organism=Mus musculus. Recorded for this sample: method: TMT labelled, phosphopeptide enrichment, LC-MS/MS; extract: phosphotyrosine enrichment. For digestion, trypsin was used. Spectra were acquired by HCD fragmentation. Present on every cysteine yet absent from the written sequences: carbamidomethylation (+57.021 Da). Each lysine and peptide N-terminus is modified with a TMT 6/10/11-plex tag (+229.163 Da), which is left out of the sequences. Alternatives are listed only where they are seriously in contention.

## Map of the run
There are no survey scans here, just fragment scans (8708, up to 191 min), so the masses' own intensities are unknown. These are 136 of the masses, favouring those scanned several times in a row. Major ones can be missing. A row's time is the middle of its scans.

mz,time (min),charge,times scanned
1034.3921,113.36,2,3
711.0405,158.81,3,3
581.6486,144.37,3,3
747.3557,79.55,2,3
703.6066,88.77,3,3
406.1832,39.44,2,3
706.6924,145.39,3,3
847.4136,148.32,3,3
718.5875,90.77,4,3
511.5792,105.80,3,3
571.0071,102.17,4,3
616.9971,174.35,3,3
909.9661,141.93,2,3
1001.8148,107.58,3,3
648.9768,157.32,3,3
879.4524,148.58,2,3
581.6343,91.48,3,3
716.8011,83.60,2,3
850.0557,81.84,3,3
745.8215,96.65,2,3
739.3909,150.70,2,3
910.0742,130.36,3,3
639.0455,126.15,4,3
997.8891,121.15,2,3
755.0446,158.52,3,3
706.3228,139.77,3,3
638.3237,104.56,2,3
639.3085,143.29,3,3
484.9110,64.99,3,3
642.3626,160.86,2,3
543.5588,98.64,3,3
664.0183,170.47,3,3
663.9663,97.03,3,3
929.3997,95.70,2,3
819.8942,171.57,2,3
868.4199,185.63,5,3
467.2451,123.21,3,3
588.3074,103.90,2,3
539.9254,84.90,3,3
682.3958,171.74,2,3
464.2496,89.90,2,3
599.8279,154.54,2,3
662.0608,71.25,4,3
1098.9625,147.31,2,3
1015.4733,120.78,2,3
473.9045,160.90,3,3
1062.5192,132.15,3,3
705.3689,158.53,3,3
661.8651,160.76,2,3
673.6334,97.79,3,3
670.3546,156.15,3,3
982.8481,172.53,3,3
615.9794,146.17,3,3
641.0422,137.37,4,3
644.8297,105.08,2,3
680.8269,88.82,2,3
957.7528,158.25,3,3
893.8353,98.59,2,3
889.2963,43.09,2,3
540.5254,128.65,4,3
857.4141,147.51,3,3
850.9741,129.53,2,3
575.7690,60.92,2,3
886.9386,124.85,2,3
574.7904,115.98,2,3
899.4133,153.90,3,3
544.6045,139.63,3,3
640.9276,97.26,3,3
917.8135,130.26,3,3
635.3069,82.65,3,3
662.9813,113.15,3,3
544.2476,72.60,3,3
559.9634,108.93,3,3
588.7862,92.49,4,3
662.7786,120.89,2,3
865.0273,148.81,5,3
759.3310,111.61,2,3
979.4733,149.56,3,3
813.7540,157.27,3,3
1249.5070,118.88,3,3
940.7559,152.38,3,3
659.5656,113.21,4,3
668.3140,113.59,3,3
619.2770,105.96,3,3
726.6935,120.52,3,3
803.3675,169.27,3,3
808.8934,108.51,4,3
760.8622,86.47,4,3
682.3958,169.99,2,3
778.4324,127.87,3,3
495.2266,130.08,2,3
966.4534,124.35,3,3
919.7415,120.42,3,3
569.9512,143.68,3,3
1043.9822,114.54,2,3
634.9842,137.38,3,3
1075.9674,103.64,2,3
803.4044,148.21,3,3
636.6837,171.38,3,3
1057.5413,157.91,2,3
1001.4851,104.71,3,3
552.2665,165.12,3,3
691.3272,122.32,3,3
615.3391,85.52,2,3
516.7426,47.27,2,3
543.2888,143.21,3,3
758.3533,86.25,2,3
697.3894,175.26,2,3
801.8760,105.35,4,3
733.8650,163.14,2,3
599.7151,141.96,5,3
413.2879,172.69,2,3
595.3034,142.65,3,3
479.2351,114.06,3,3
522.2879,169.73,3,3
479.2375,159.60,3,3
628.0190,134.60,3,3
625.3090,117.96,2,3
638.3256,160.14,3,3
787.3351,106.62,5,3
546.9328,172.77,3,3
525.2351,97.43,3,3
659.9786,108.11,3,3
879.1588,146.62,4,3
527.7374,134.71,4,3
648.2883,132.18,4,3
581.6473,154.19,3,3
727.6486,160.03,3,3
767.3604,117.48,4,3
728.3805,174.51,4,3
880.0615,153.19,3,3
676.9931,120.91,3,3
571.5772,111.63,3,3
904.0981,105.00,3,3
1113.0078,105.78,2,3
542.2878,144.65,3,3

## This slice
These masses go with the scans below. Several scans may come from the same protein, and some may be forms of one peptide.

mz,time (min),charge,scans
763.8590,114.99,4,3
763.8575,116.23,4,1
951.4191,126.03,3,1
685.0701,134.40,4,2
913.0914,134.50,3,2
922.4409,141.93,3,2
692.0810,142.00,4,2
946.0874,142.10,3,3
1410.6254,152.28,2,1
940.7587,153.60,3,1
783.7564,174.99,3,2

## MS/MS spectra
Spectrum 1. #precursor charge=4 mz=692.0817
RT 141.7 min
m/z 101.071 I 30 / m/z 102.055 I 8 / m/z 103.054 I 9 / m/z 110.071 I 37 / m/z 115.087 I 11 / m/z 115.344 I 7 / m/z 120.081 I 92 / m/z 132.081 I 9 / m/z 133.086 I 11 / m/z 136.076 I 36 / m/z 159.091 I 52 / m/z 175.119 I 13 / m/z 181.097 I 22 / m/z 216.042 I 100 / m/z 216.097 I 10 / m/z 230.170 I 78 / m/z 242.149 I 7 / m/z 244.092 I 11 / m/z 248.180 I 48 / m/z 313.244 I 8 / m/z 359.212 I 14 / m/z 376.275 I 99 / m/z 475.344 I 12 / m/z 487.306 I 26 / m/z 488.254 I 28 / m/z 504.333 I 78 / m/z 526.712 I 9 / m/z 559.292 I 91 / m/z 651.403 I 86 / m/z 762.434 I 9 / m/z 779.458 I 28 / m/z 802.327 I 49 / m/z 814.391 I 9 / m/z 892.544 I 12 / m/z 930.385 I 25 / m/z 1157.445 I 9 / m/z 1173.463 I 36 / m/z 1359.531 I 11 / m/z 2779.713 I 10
Annotation: 376.275 y1+ +K, 504.333 y2+ +Q, 651.403 y3+ +F, 779.458 y4+ +Q, 892.544 y5+ +L, 359.212 b1+ +E, 488.254 b2+ +E, 559.292 b3+ +A, 802.327 b4+ +Y[+79.9663], 930.385 b5+ +Q, 1173.463 b7+ +QD, 1359.531 b8+ +W, 487.306 y2-NH3+, 762.434 y4-NH3+, 216.097 SQ internal, 242.149 LQ internal, 244.092 QD internal, 101.071 immonium Q, 102.055 immonium E, 120.081 immonium F, 136.076 immonium Y, 159.091 immonium W, 216.042 immonium Y(ph), 230.170 whole tag
Top hit: EEAY[+79.9663]QQDWSQNNALQFQK (prob. 0.99)

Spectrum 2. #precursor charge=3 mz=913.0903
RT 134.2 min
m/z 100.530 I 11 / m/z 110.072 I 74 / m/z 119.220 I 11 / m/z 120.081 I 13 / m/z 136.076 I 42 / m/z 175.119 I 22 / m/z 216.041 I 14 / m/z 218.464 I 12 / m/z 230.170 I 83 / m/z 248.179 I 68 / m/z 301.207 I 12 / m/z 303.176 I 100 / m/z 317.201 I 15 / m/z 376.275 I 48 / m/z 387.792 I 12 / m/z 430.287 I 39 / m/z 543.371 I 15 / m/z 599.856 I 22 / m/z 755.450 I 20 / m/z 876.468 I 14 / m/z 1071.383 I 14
Annotation: 175.119 y1+ +R, 303.176 y2+ +Q, 1071.383 y8+, 317.201 b1+ +S, 430.287 b2+ +L, 543.371 b3+ +L, 755.450 b5+ +PD, 110.072 immonium H, 120.081 immonium F, 136.076 immonium Y, 216.041 immonium Y(ph), 230.170 whole tag
Top hit: SLLPDHTSDNPFLHTY[+79.9663]GDDQR (prob. 0.90)

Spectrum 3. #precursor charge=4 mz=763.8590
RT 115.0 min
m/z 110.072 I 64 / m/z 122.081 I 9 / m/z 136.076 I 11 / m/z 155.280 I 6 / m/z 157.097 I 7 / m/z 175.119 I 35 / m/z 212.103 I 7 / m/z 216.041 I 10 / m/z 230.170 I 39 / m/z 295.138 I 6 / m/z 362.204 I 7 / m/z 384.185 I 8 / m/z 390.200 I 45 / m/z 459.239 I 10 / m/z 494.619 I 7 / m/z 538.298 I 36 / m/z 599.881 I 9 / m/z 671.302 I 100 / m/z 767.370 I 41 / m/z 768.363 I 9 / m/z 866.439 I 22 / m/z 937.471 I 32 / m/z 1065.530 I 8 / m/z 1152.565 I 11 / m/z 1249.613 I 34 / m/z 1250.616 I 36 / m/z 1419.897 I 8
Annotation: 175.119 y1+ +R, 538.298 y4+ +SYL, 767.370 y6+ +ND, 384.185 y6++, 866.439 y7+ +V, 937.471 y8+ +A, 1065.530 y9+ +Q, 1152.565 y10+ +S, 1249.613 y11+ +P, 390.200 b1+ +C, 671.302 b4-H3PO4+, 362.204 a1+, 110.072 immonium H, 136.076 immonium Y, 216.041 immonium Y(ph), 230.170 whole tag, 1250.616 y11+ M+1
Top hit: CPS[+79.9663]DPY[+79.9663]KHSLPSQAVNDSYLR (prob. 0.70) / CPS[+79.9663]DPYKHS[+79.9663]LPSQAVNDSYLR (prob. 0.20) / CPSDPY[+79.9663]KHS[+79.9663]LPSQAVNDSYLR (prob. 0.05)

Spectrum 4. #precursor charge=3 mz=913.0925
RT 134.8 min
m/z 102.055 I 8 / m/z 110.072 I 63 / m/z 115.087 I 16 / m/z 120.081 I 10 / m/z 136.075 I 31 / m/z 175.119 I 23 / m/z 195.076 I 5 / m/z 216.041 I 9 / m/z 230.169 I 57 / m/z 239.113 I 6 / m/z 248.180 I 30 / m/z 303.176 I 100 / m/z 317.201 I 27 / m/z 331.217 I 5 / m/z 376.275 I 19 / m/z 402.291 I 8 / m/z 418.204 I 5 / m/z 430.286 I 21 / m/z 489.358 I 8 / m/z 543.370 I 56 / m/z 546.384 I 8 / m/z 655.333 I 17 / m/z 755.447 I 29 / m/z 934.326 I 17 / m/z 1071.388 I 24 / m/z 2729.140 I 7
The same precursor as scan 2. Recurring here: that scan's b1+, b2+, b3+, b5+, y1+, y2+ and y8+.
Annotation: 175.119 y1+ +R, 303.176 y2+ +Q, 418.204 y3+ +D, 934.326 y7+, 1071.388 y8+ +H, 317.201 b1+ +S, 430.286 b2+ +L, 543.370 b3+ +L, 755.447 b5+ +PD, 655.333 b10++, 402.291 a2+, 239.113 HT internal, 110.072 immonium H, 120.081 immonium F, 136.075 immonium Y, 216.041 immonium Y(ph), 230.169 whole tag
Top hit: SLLPDHTSDNPFLHTY[+79.9663]GDDQR (prob. 0.99)

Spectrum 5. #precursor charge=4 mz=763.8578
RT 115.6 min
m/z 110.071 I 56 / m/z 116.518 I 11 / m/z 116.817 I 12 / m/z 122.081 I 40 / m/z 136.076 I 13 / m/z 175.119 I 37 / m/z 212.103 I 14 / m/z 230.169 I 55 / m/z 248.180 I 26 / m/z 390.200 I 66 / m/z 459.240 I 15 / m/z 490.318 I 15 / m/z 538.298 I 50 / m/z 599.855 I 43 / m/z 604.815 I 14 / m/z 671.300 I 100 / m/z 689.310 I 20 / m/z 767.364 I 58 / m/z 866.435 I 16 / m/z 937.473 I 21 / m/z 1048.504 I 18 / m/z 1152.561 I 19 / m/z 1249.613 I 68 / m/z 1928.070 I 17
Annotation: 175.119 y1+ +R, 538.298 y4+ +SYL, 767.364 y6+ +ND, 866.435 y7+ +V, 937.473 y8+ +A, 1152.561 y10+ +SQ, 1249.613 y11+ +P, 390.200 b1+ +C, 689.310 b4+ +PSD, 1048.504 y9-NH3+, 671.300 b4-H2O+, 110.071 immonium H, 136.076 immonium Y, 230.169 whole tag
Top hit: CPSDPY[+79.9663]KHS[+79.9663]LPSQAVNDSYLR (prob. 0.80) / CPS[+79.9663]DPY[+79.9663]KHSLPSQAVNDSYLR (prob. 0.05)

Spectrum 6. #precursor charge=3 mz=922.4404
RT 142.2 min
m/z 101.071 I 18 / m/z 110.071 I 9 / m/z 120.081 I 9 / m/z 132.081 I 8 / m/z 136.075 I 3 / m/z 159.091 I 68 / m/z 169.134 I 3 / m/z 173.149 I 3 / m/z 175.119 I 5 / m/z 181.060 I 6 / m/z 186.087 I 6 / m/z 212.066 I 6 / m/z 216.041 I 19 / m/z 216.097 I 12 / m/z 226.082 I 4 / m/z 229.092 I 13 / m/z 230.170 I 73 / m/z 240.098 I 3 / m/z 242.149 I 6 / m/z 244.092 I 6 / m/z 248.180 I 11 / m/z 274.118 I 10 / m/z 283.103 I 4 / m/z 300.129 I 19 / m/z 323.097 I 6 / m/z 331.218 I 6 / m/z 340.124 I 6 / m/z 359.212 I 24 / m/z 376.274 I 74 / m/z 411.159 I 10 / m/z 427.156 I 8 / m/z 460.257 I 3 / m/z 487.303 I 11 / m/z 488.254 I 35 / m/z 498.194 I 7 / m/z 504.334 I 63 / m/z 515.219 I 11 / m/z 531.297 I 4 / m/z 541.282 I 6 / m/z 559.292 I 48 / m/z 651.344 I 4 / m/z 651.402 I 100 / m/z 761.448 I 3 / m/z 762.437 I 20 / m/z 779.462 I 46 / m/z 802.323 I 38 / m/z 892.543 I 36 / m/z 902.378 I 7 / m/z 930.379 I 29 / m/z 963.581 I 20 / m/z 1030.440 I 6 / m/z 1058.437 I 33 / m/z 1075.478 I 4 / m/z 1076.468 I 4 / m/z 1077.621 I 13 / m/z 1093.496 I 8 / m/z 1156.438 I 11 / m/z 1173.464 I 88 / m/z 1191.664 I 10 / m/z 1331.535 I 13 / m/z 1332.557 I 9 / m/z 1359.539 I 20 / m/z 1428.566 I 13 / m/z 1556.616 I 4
The same neutral mass as scan 1, in a different charge state. Recurring here: that scan's b5+, b7+, b8+, y1+, y2+, y3+, y4+ and y5+.
Annotation: 376.274 y1+ +K, 504.334 y2+ +Q, 651.402 y3+ +F, 779.462 y4+ +Q, 892.543 y5+ +L, 963.581 y6+ +A, 1077.621 y7+ +N, 1191.664 y8+ +N, 359.212 b1+ +E, 488.254 b2+ +E, 559.292 b3+ +A, 802.323 b4+ +Y[+79.9663], 930.379 b5+ +Q, 1058.437 b6+ +Q, 1173.464 b7+ +D, 1359.539 b8+ +W, 487.303 y2-NH3+, 761.448 y4-H2O+, 762.437 y4-NH3+, 541.282 b3-H2O+, 1156.438 b7-NH3+, 1428.566 b9-H2O+, 1556.616 b10-H2O+, 331.218 a1+, 460.257 a2+, 531.297 a3+, 902.378 a5+, 1030.440 a6+, 186.087 NA internal, 216.097 SQ internal, 229.092 NN internal, 242.149 LQ internal, 244.092 QD internal, 274.118 WS internal, 300.129 NNA internal, 101.071 immonium Q, 120.081 immonium F, 136.075 immonium Y, 159.091 immonium W, 216.041 immonium Y(ph), 230.170 whole tag
Top hit: EEAY[+79.9663]QQDWSQNNALQFQK (prob. 0.99)

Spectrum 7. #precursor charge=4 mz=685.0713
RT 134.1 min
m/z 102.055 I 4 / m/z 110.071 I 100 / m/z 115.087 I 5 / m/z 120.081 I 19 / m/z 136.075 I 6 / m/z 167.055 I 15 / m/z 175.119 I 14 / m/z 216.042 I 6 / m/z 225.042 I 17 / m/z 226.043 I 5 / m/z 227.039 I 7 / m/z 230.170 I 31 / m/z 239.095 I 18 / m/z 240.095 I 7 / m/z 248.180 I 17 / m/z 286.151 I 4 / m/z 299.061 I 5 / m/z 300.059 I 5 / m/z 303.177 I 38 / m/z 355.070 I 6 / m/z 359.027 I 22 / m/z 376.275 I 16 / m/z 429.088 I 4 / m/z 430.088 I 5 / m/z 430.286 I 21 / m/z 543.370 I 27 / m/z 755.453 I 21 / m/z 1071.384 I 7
The same neutral mass as scan 4, in a different charge state. The peaks in common include that scan's b2+, b3+, b5+, y1+, y2+ and y8+.
Annotation: 175.119 y1+ +R, 303.177 y2+ +Q, 1071.384 y8+, 430.286 b2+ +SL, 543.370 b3+ +L, 755.453 b5+ +PD, 286.151 y2-NH3+, 110.071 immonium H, 120.081 immonium F, 136.075 immonium Y, 216.042 immonium Y(ph), 230.170 whole tag
Top hit: SLLPDHTSDNPFLHTY[+79.9663]GDDQR (prob. 0.85)

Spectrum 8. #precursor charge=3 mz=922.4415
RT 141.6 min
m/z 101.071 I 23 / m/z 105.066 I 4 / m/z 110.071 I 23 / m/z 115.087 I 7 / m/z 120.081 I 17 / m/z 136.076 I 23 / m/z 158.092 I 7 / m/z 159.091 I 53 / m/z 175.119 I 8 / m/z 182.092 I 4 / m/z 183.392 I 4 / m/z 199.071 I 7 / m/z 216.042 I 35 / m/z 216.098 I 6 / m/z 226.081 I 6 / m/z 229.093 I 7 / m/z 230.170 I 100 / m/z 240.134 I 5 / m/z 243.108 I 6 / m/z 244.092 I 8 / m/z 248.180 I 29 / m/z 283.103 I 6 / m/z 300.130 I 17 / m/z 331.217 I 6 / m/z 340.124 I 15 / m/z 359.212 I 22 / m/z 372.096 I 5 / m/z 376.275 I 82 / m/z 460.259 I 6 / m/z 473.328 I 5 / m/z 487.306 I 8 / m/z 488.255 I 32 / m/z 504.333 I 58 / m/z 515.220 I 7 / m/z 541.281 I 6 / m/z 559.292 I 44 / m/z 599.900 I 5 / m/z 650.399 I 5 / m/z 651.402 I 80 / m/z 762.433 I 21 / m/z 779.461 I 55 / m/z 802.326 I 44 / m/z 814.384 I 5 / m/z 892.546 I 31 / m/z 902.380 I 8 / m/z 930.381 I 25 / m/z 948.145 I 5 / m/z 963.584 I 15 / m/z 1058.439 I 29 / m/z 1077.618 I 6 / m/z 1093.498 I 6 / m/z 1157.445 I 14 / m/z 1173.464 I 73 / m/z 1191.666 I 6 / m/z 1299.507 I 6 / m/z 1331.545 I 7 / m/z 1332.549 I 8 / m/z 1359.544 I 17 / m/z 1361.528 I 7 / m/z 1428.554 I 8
The same precursor as scan 6. The peaks in common include that scan's y1+, y2+, y3+, y4+, y5+, y6+, y7+ and y8+.
Annotation: 376.275 y1+ +K, 504.333 y2+ +Q, 651.402 y3+ +F, 779.461 y4+ +Q, 892.546 y5+ +L, 963.584 y6+ +A, 1077.618 y7+ +N, 1191.666 y8+ +N, 359.212 b1+ +E, 488.255 b2+ +E, 559.292 b3+ +A, 802.326 b4+ +Y[+79.9663], 930.381 b5+ +Q, 1058.439 b6+ +Q, 1173.464 b7+ +D, 1359.544 b8+ +W, 487.306 y2-NH3+, 762.433 y4-NH3+, 541.281 b3-H2O+, 1428.554 b9-H2O+, 331.217 a1+, 460.259 a2+, 902.380 a5+, 1331.545 a8+, 216.098 SQ internal, 229.093 NN internal, 243.108 QN internal, 244.092 QD internal, 300.130 NNA internal, 372.096 Y[+79.9663]Q internal, 101.071 immonium Q, 120.081 immonium F, 136.076 immonium Y, 159.091 immonium W, 216.042 immonium Y(ph), 230.170 whole tag, 1332.549 a8+ M+1
Top hit: EEAY[+79.9663]QQDWSQNNALQFQK (prob. 0.99)

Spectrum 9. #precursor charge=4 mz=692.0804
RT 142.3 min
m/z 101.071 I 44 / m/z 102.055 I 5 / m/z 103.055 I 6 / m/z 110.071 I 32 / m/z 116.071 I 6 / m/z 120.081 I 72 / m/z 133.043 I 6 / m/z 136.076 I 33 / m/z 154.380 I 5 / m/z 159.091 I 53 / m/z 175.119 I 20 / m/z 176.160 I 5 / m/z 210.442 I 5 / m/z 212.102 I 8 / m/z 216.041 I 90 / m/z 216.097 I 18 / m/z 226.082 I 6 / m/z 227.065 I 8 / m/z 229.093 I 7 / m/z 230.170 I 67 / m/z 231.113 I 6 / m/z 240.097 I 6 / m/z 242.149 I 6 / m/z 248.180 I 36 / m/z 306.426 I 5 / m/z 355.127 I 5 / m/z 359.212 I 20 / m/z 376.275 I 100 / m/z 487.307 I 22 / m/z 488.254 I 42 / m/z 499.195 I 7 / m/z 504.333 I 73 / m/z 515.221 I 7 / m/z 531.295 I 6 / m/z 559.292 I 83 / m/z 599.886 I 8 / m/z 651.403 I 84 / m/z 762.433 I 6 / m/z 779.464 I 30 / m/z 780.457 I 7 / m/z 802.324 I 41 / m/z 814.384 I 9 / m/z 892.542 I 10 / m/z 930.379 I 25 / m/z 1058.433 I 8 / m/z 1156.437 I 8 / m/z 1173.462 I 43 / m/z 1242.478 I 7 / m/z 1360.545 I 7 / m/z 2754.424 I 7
The same precursor as scan 1. The peaks in common include scan 1's b4+, b5+, b7+, y1+, y2+, y3+, y4+ and y5+.
Annotation: 376.275 y1+ +K, 504.333 y2+ +Q, 651.403 y3+ +F, 779.464 y4+ +Q, 892.542 y5+ +L, 359.212 b1+ +E, 488.254 b2+ +E, 559.292 b3+ +A, 802.324 b4+ +Y[+79.9663], 930.379 b5+ +Q, 1058.433 b6+ +Q, 1173.462 b7+ +D, 487.307 y2-NH3+, 762.433 y4-NH3+, 1156.437 b7-NH3+, 531.295 a3+, 216.097 SQ internal, 229.093 NN internal, 242.149 LQ internal, 101.071 immonium Q, 102.055 immonium E, 120.081 immonium F, 136.076 immonium Y, 159.091 immonium W, 216.041 immonium Y(ph), 230.170 whole tag
Top hit: EEAY[+79.9663]QQDWSQNNALQFQK (prob. 0.99)

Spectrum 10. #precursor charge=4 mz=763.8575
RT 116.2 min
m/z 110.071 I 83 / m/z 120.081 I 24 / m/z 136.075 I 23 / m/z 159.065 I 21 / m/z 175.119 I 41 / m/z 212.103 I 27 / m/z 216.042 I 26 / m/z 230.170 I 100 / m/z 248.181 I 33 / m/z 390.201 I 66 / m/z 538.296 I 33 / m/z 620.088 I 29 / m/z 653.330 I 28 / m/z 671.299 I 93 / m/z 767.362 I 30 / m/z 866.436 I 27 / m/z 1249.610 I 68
Annotation: 175.119 y1+ +R, 538.296 y4+ +SYL, 653.330 y5+ +D, 767.362 y6+ +N, 866.436 y7+ +V, 1249.610 y11+, 390.201 b1+ +C, 671.299 b4-H3PO4+, 110.071 immonium H, 136.075 immonium Y, 216.042 immonium Y(ph), 230.170 whole tag
Top hit: CPS[+79.9663]DPY[+79.9663]KHSLPSQAVNDSYLR (prob. 0.60) / CPS[+79.9663]DPYKHS[+79.9663]LPSQAVNDSYLR (prob. 0.20) / CPSDPY[+79.9663]KHS[+79.9663]LPSQAVNDSYLR (prob. 0.05)

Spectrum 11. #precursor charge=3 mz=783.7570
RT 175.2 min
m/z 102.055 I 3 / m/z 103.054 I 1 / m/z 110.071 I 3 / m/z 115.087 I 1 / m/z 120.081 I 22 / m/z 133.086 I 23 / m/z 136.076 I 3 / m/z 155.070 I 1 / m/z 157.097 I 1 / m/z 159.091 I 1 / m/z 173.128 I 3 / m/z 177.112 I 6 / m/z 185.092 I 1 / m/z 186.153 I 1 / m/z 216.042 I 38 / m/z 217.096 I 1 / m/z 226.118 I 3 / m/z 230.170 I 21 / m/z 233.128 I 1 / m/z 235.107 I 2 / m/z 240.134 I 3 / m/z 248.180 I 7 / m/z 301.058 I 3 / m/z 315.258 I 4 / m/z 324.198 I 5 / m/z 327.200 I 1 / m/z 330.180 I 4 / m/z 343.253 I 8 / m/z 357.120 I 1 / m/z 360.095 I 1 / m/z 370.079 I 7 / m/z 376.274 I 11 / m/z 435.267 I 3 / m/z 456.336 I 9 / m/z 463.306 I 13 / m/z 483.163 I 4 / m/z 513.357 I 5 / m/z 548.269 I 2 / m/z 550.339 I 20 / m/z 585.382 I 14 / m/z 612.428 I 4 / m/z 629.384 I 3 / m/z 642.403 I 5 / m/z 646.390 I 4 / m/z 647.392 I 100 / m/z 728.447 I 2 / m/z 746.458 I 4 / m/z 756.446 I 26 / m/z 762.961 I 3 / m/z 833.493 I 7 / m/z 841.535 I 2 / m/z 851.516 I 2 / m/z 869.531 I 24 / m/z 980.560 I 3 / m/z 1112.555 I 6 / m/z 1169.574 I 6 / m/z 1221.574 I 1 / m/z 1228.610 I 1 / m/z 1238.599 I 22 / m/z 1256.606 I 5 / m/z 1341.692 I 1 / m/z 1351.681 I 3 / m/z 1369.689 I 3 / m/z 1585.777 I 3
Annotation: 376.274 y1+ +K, 463.306 y2+ +S, 550.339 y3+ +S, 647.392 y4+ +P, 324.198 y4++, 746.458 y5+ +V, 833.493 y6+ +S, 980.560 y7+ +F, 343.253 b1+ +L, 456.336 b2+ +L, 585.382 b3+ +E, 642.403 b4+ +G, 756.446 b5+ +N, 869.531 b6+ +L, 1112.555 b7+ +Y[+79.9663], 1169.574 b8+ +G, 1256.606 b9+ +S, 1369.689 b10+ +L, 629.384 y4-H2O+, 728.447 y5-H2O+, 851.516 b6-H2O+, 1238.599 b9-H2O+, 1351.681 b10-H2O+, 1585.777 b12-H2O+, 315.258 a1+, 841.535 a6+, 1228.610 a9+, 1341.692 a10+, 157.097 PS-CO internal, 185.092 PS internal, 217.096 FS-H2O internal, 235.107 FS internal, 301.058 Y[+79.9663]G internal, 357.120 LY[+79.9663] internal, 102.055 immonium E, 120.081 immonium F, 136.076 immonium Y, 216.042 immonium Y(ph), 230.170 whole tag
Top hit: LLEGNLY[+79.9663]GSLFSVPSSK (prob. 0.99)

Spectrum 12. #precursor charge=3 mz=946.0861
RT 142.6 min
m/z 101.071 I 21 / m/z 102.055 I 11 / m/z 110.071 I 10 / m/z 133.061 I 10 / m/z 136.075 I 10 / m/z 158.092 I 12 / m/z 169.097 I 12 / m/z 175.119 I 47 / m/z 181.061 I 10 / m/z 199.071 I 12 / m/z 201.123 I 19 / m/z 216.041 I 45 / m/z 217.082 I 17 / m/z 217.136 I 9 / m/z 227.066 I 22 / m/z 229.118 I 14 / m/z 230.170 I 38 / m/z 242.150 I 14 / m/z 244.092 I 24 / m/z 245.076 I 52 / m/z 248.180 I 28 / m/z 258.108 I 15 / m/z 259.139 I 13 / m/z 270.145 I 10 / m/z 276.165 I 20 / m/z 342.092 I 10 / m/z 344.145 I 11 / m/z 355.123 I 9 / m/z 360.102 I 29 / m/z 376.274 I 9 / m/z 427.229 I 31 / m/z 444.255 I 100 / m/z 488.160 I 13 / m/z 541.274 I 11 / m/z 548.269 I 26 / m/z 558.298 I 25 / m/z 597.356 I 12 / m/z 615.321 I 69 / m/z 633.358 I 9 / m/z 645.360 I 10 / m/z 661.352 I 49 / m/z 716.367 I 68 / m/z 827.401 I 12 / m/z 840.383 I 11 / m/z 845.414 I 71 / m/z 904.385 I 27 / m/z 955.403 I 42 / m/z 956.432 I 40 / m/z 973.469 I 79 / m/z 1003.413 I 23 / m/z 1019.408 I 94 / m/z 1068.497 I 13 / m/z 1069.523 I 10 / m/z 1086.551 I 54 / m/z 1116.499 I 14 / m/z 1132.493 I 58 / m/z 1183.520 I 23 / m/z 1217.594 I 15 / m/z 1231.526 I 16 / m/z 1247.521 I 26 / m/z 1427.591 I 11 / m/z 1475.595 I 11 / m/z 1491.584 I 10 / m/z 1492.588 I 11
Annotation: 175.119 y1+ +R, 276.165 y2+ +T, 444.255 y4+ +PA, 558.298 y5+ +N, 615.321 y6+ +G, 716.367 y7+ +T, 845.414 y8+ +E, 973.469 y9+ +Q, 1086.551 y10+ +L, 1217.594 y11+ +M, 548.269 b3+ +M[+15.9949]GN, 661.352 b4+ +L, 904.385 b5+ +Y[+79.9663], 1019.408 b6+ +D, 1132.493 b7+ +I, 1247.521 b8+ +D, 1491.584 b10+ +ED, 158.092 y1-NH3+, 259.139 y2-NH3+, 427.229 y4-NH3+, 541.274 y5-NH3+, 827.401 y8-H2O+, 1069.523 y10-NH3+, 597.356 b4-CH4SO+, 840.383 b5-CH4SO+, 1068.497 b7-CH4SO+, 1183.520 b8-CH4SO+, 1427.591 b10-CH4SO+, 633.358 a4+, 169.097 PA internal, 201.123 DI-CO internal, 217.082 DE-CO internal, 227.066 DE-H2O internal, 229.118 DI internal, 242.150 LQ internal, 244.092 DQ internal, 245.076 DE internal, 258.108 QE internal, 270.145 PAT internal, 342.092 DED-H2O internal, 344.145 DID internal, 360.102 DED internal, 488.160 DEDQ internal, 101.071 immonium Q, 102.055 immonium E, 136.075 immonium Y, 216.041 immonium Y(ph), 230.170 whole tag, 1492.588 b10+ M+1
Top hit: M[+15.9949]GNLY[+79.9663]DIDEDQMLQETGNPATR (prob. 0.99)

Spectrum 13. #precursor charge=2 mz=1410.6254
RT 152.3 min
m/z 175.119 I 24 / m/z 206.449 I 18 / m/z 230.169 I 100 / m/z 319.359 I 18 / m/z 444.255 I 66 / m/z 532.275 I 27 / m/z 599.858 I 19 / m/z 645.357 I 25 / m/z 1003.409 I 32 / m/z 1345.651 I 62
Relative to scan 12, this peptide measures about 16.00 Da lighter. The peaks in common include that scan's y1+ and y4+. Moved by the same mass: scan 12's b3+ to 532.275, b4+ to 645.357, b6+ to 1003.409.
Annotation: 175.119 y1+ +R, 444.255 y4+ +PAT, 1345.651 y12+, 532.275 b3+ +MGN, 645.357 b4+ +L, 1003.409 b6+ +Y[+79.9663]D, 230.169 whole tag
Top hit: MGNLY[+79.9663]DIDEDQMLQETGNPATR (prob. 0.90)

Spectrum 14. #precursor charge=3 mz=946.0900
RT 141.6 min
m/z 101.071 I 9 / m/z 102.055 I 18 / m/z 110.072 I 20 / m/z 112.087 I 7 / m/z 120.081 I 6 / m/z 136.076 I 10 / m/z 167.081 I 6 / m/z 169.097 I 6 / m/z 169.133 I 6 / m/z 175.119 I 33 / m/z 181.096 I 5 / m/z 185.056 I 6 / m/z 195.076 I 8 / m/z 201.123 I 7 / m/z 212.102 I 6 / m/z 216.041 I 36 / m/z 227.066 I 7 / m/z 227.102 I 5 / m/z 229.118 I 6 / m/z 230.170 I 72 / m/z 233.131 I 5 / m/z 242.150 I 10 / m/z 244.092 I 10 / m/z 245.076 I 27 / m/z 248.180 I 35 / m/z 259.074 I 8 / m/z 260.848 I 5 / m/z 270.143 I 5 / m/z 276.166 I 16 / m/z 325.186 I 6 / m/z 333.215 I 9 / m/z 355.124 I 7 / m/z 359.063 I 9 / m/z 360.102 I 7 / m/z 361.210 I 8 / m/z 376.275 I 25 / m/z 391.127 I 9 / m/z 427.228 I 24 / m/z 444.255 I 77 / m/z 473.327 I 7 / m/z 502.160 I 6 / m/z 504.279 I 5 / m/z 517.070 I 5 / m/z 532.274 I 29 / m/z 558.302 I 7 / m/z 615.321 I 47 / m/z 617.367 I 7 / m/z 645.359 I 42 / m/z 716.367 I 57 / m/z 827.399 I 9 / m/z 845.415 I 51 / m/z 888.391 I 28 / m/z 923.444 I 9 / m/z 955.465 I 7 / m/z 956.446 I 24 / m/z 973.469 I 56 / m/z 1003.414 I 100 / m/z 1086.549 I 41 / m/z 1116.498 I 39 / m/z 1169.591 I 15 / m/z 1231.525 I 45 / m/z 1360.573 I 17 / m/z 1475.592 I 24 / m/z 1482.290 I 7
The same precursor as scan 12. A modification may sit on another residue here, which would move the fragments between the two sites. The peaks in common include scan 12's y2+, y4+, y5+, y6+, y7+, y8+, y9+ and y10+.
Annotation: 175.119 y1+ +R, 276.166 y2+ +T, 444.255 y4+ +PA, 558.302 y5+ +N, 615.321 y6+ +G, 716.367 y7+ +T, 845.415 y8+ +E, 973.469 y9+ +Q, 1086.549 y10+ +L, 361.210 b1+ +M, 532.274 b3+ +GN, 645.359 b4+ +L, 888.391 b5+ +Y[+79.9663], 1003.414 b6+ +D, 1116.498 b7+ +I, 1231.525 b8+ +D, 1360.573 b9+ +E, 1475.592 b10+ +D, 427.228 y4-NH3+, 827.399 y8-H2O+, 955.465 y9-H2O+, 956.446 y9-NH3+, 1169.591 y11-CH4SO+, 333.215 a1+, 504.279 a3+, 617.367 a4+, 169.097 PA internal, 201.123 DI-CO internal, 212.102 NP internal, 227.066 DE-H2O internal, 229.118 DI internal, 242.150 LQ internal, 244.092 DQ internal, 245.076 DE internal, 270.143 PAT internal, 359.063 Y[+79.9663]D internal, 360.102 DED internal, 391.127 DQM[+15.9949] internal, 101.071 immonium Q, 102.055 immonium E, 112.087 immonium R-NH3, 136.076 immonium Y, 216.041 immonium Y(ph), 230.170 whole tag
Top hit: MGNLY[+79.9663]DIDEDQM[+15.9949]LQETGNPATR (prob. 0.99)

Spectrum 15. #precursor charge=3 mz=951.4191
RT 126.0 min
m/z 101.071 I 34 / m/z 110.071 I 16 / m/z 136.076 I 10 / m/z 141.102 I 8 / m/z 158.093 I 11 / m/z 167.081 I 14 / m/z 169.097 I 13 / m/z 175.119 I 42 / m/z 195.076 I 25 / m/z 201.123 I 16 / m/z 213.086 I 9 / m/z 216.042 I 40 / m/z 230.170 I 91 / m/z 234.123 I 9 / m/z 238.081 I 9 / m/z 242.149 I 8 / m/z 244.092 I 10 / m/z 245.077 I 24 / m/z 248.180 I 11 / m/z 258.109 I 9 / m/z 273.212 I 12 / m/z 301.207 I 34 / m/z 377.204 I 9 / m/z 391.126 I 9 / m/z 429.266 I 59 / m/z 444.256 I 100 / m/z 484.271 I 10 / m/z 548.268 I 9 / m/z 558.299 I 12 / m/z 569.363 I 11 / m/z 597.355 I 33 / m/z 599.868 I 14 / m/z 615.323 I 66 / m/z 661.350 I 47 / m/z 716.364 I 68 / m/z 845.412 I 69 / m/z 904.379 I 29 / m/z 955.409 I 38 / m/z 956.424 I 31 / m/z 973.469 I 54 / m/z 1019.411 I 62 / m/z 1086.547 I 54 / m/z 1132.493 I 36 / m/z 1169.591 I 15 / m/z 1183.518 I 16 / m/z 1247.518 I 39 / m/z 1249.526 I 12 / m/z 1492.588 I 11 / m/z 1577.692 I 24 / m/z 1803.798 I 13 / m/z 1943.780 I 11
Relative to scan 14, the neutral mass is about 15.99 Da heavier. Shared peaks include scan 14's y1+, y4+, y5+, y6+, y7+, y8+, y9+ and y10+. Moved by the same mass: scan 14's b1+ to 377.204, b3+ to 548.268, b4+ to 661.350, b5+ to 904.379, b6+ to 1019.411.
Annotation: 175.119 y1+ +R, 444.256 y4+ +PAT, 558.299 y5+ +N, 615.323 y6+ +G, 716.364 y7+ +T, 845.412 y8+ +E, 973.469 y9+ +Q, 1086.547 y10+ +L, 377.204 b1+ +M[+15.9949], 548.268 b3+ +GN, 661.350 b4+ +L, 904.379 b5+ +Y[+79.9663], 1019.411 b6+ +D, 1132.493 b7+ +I, 1247.518 b8+ +D, 158.093 y1-NH3+, 1169.591 y11-CH4SO+, 484.271 b3-CH4SO+, 597.355 b4-CH4SO+, 955.409 b6-CH4SO+, 1183.518 b8-CH4SO+, 141.102 PA-CO internal, 169.097 PA internal, 242.149 LQ internal, 244.092 DQ internal, 245.077 DE internal, 258.109 QE internal, 391.126 DQM[+15.9949] internal, 101.071 immonium Q, 136.076 immonium Y, 216.042 immonium Y(ph), 230.170 whole tag
Top hit: M[+15.9949]GNLY[+79.9663]DIDEDQM[+15.9949]LQETGNPATR (prob. 0.99)

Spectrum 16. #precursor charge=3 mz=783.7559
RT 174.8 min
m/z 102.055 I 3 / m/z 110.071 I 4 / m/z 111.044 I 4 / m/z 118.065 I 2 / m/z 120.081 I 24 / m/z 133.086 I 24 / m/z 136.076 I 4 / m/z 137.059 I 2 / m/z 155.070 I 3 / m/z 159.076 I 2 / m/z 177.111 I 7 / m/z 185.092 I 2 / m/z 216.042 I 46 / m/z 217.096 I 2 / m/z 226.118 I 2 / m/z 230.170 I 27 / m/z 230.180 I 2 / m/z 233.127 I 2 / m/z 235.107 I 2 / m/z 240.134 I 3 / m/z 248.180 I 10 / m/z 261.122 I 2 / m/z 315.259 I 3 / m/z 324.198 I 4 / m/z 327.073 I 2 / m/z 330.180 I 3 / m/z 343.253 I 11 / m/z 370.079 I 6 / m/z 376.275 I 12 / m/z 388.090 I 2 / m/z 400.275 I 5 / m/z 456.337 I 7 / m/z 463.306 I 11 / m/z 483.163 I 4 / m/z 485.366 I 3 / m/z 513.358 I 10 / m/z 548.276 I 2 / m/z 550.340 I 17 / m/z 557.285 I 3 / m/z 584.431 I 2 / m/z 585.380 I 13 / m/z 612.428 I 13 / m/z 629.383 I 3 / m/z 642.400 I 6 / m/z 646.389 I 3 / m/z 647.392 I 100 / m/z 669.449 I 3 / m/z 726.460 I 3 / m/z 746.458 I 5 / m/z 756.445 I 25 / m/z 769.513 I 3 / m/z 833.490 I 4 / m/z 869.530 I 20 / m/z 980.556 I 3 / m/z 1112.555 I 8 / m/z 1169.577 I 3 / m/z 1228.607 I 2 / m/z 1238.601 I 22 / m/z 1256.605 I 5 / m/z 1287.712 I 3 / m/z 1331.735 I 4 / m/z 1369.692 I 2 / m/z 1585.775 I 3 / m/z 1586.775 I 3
Same precursor as scan 11 and at about the same time. Shared peaks include scan 11's y1+, y2+, y3+, y4+, y4++, y5+, y6+ and y7+.
Annotation: 376.275 y1+ +K, 463.306 y2+ +S, 550.340 y3+ +S, 647.392 y4+ +P, 324.198 y4++, 746.458 y5+ +V, 833.490 y6+ +S, 980.556 y7+ +F, 343.253 b1+ +L, 456.337 b2+ +L, 585.380 b3+ +E, 642.400 b4+ +G, 756.445 b5+ +N, 869.530 b6+ +L, 1112.555 b7+ +Y[+79.9663], 1169.577 b8+ +G, 1256.605 b9+ +S, 1369.692 b10+ +L, 629.383 y4-H2O+, 1238.601 b9-H2O+, 1585.775 b12-H2O+, 1586.775 b12-NH3+, 315.259 a1+, 1228.607 a9+, 185.092 PS internal, 217.096 FS-H2O internal, 235.107 FS internal, 370.079 Y[+79.9663]GS-H2O internal, 388.090 Y[+79.9663]GS internal, 102.055 immonium E, 120.081 immonium F, 136.076 immonium Y, 216.042 immonium Y(ph), 230.170 whole tag
Top hit: LLEGNLY[+79.9663]GSLFSVPSSK (prob. 0.99)

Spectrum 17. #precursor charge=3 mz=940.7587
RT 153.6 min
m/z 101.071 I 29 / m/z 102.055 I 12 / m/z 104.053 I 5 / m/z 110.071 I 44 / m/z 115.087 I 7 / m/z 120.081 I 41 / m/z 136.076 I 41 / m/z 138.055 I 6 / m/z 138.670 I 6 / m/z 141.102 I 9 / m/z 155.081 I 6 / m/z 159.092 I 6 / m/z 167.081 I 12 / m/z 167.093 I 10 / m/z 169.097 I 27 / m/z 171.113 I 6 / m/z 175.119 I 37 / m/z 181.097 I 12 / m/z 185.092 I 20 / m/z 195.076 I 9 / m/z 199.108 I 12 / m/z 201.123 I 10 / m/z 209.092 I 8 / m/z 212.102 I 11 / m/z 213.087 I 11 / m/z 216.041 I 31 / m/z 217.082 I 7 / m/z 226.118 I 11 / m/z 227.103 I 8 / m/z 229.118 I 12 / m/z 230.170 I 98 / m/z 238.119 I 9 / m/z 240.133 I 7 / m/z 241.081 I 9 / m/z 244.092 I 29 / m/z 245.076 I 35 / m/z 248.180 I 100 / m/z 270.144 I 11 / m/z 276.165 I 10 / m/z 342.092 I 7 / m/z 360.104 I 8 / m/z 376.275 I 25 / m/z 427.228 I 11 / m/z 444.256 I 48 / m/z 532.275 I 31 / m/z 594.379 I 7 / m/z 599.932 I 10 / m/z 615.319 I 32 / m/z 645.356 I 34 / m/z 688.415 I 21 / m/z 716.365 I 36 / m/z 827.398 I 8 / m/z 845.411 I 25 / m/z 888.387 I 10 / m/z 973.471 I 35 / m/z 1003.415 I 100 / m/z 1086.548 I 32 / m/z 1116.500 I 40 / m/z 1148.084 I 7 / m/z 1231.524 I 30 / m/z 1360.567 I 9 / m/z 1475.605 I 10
The same neutral mass as scan 13, in a different charge state. The peaks in common include scan 13's b3+, b4+, b6+, y1+ and y4+.
Annotation: 175.119 y1+ +R, 276.165 y2+ +T, 444.256 y4+ +PA, 615.319 y6+ +GN, 716.365 y7+ +T, 845.411 y8+ +E, 973.471 y9+ +Q, 1086.548 y10+ +L, 532.275 b3+ +MGN, 645.356 b4+ +L, 888.387 b5+ +Y[+79.9663], 1003.415 b6+ +D, 1116.500 b7+ +I, 1231.524 b8+ +D, 1360.567 b9+ +E, 1475.605 b10+ +D, 427.228 y4-NH3+, 827.398 y8-H2O+, 141.102 PA-CO internal, 169.097 PA internal, 201.123 DI-CO internal, 212.102 NP internal, 217.082 DE-CO internal, 229.118 DI internal, 244.092 DQ internal, 245.076 DE internal, 270.144 PAT internal, 342.092 DED-H2O internal, 360.104 DED internal, 101.071 immonium Q, 102.055 immonium E, 104.053 immonium M, 136.076 immonium Y, 216.041 immonium Y(ph), 230.170 whole tag
Top hit: MGNLY[+79.9663]DIDEDQMLQETGNPATR (prob. 0.99)

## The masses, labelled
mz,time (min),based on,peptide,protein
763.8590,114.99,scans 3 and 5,CPSDPY[+79.9663]KHS[+79.9663]LPSQAVNDSYLR (site uncertain),Grin2a
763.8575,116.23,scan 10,CPS[+79.9663]DPY[+79.9663]KHSLPSQAVNDSYLR (site uncertain),Grin2a
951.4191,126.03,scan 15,M[+15.9949]GNLY[+79.9663]DIDEDQM[+15.9949]LQETGNPATR,Grin2a
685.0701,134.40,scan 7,SLLPDHTSDNPFLHTY[+79.9663]GDDQR,Grin2a
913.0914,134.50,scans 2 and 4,SLLPDHTSDNPFLHTY[+79.9663]GDDQR,Grin2a
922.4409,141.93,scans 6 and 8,EEAY[+79.9663]QQDWSQNNALQFQK,Grin2a
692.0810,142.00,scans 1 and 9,EEAY[+79.9663]QQDWSQNNALQFQK,Grin2a
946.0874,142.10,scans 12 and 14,MGNLY[+79.9663]DIDEDQM[+15.9949]LQETGNPATR,Grin2a
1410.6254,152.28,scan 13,MGNLY[+79.9663]DIDEDQMLQETGNPATR,Grin2a
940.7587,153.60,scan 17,MGNLY[+79.9663]DIDEDQMLQETGNPATR,Grin2a
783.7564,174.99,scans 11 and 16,LLEGNLY[+79.9663]GSLFSVPSSK,Grin2a

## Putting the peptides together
- Scans 1, 2, 3, 4, 5, 6, 7, 8, 9, 10, 11, 12, 13, 14, 15, 16 and 17: 5 peptides of Glutamate receptor ionotropic, NMDA 2A (Grin2a, P35436). These scans cover residues 1242-1281, 1319-1335, 1356-1376 and 1382-1402 of its 1464 residues.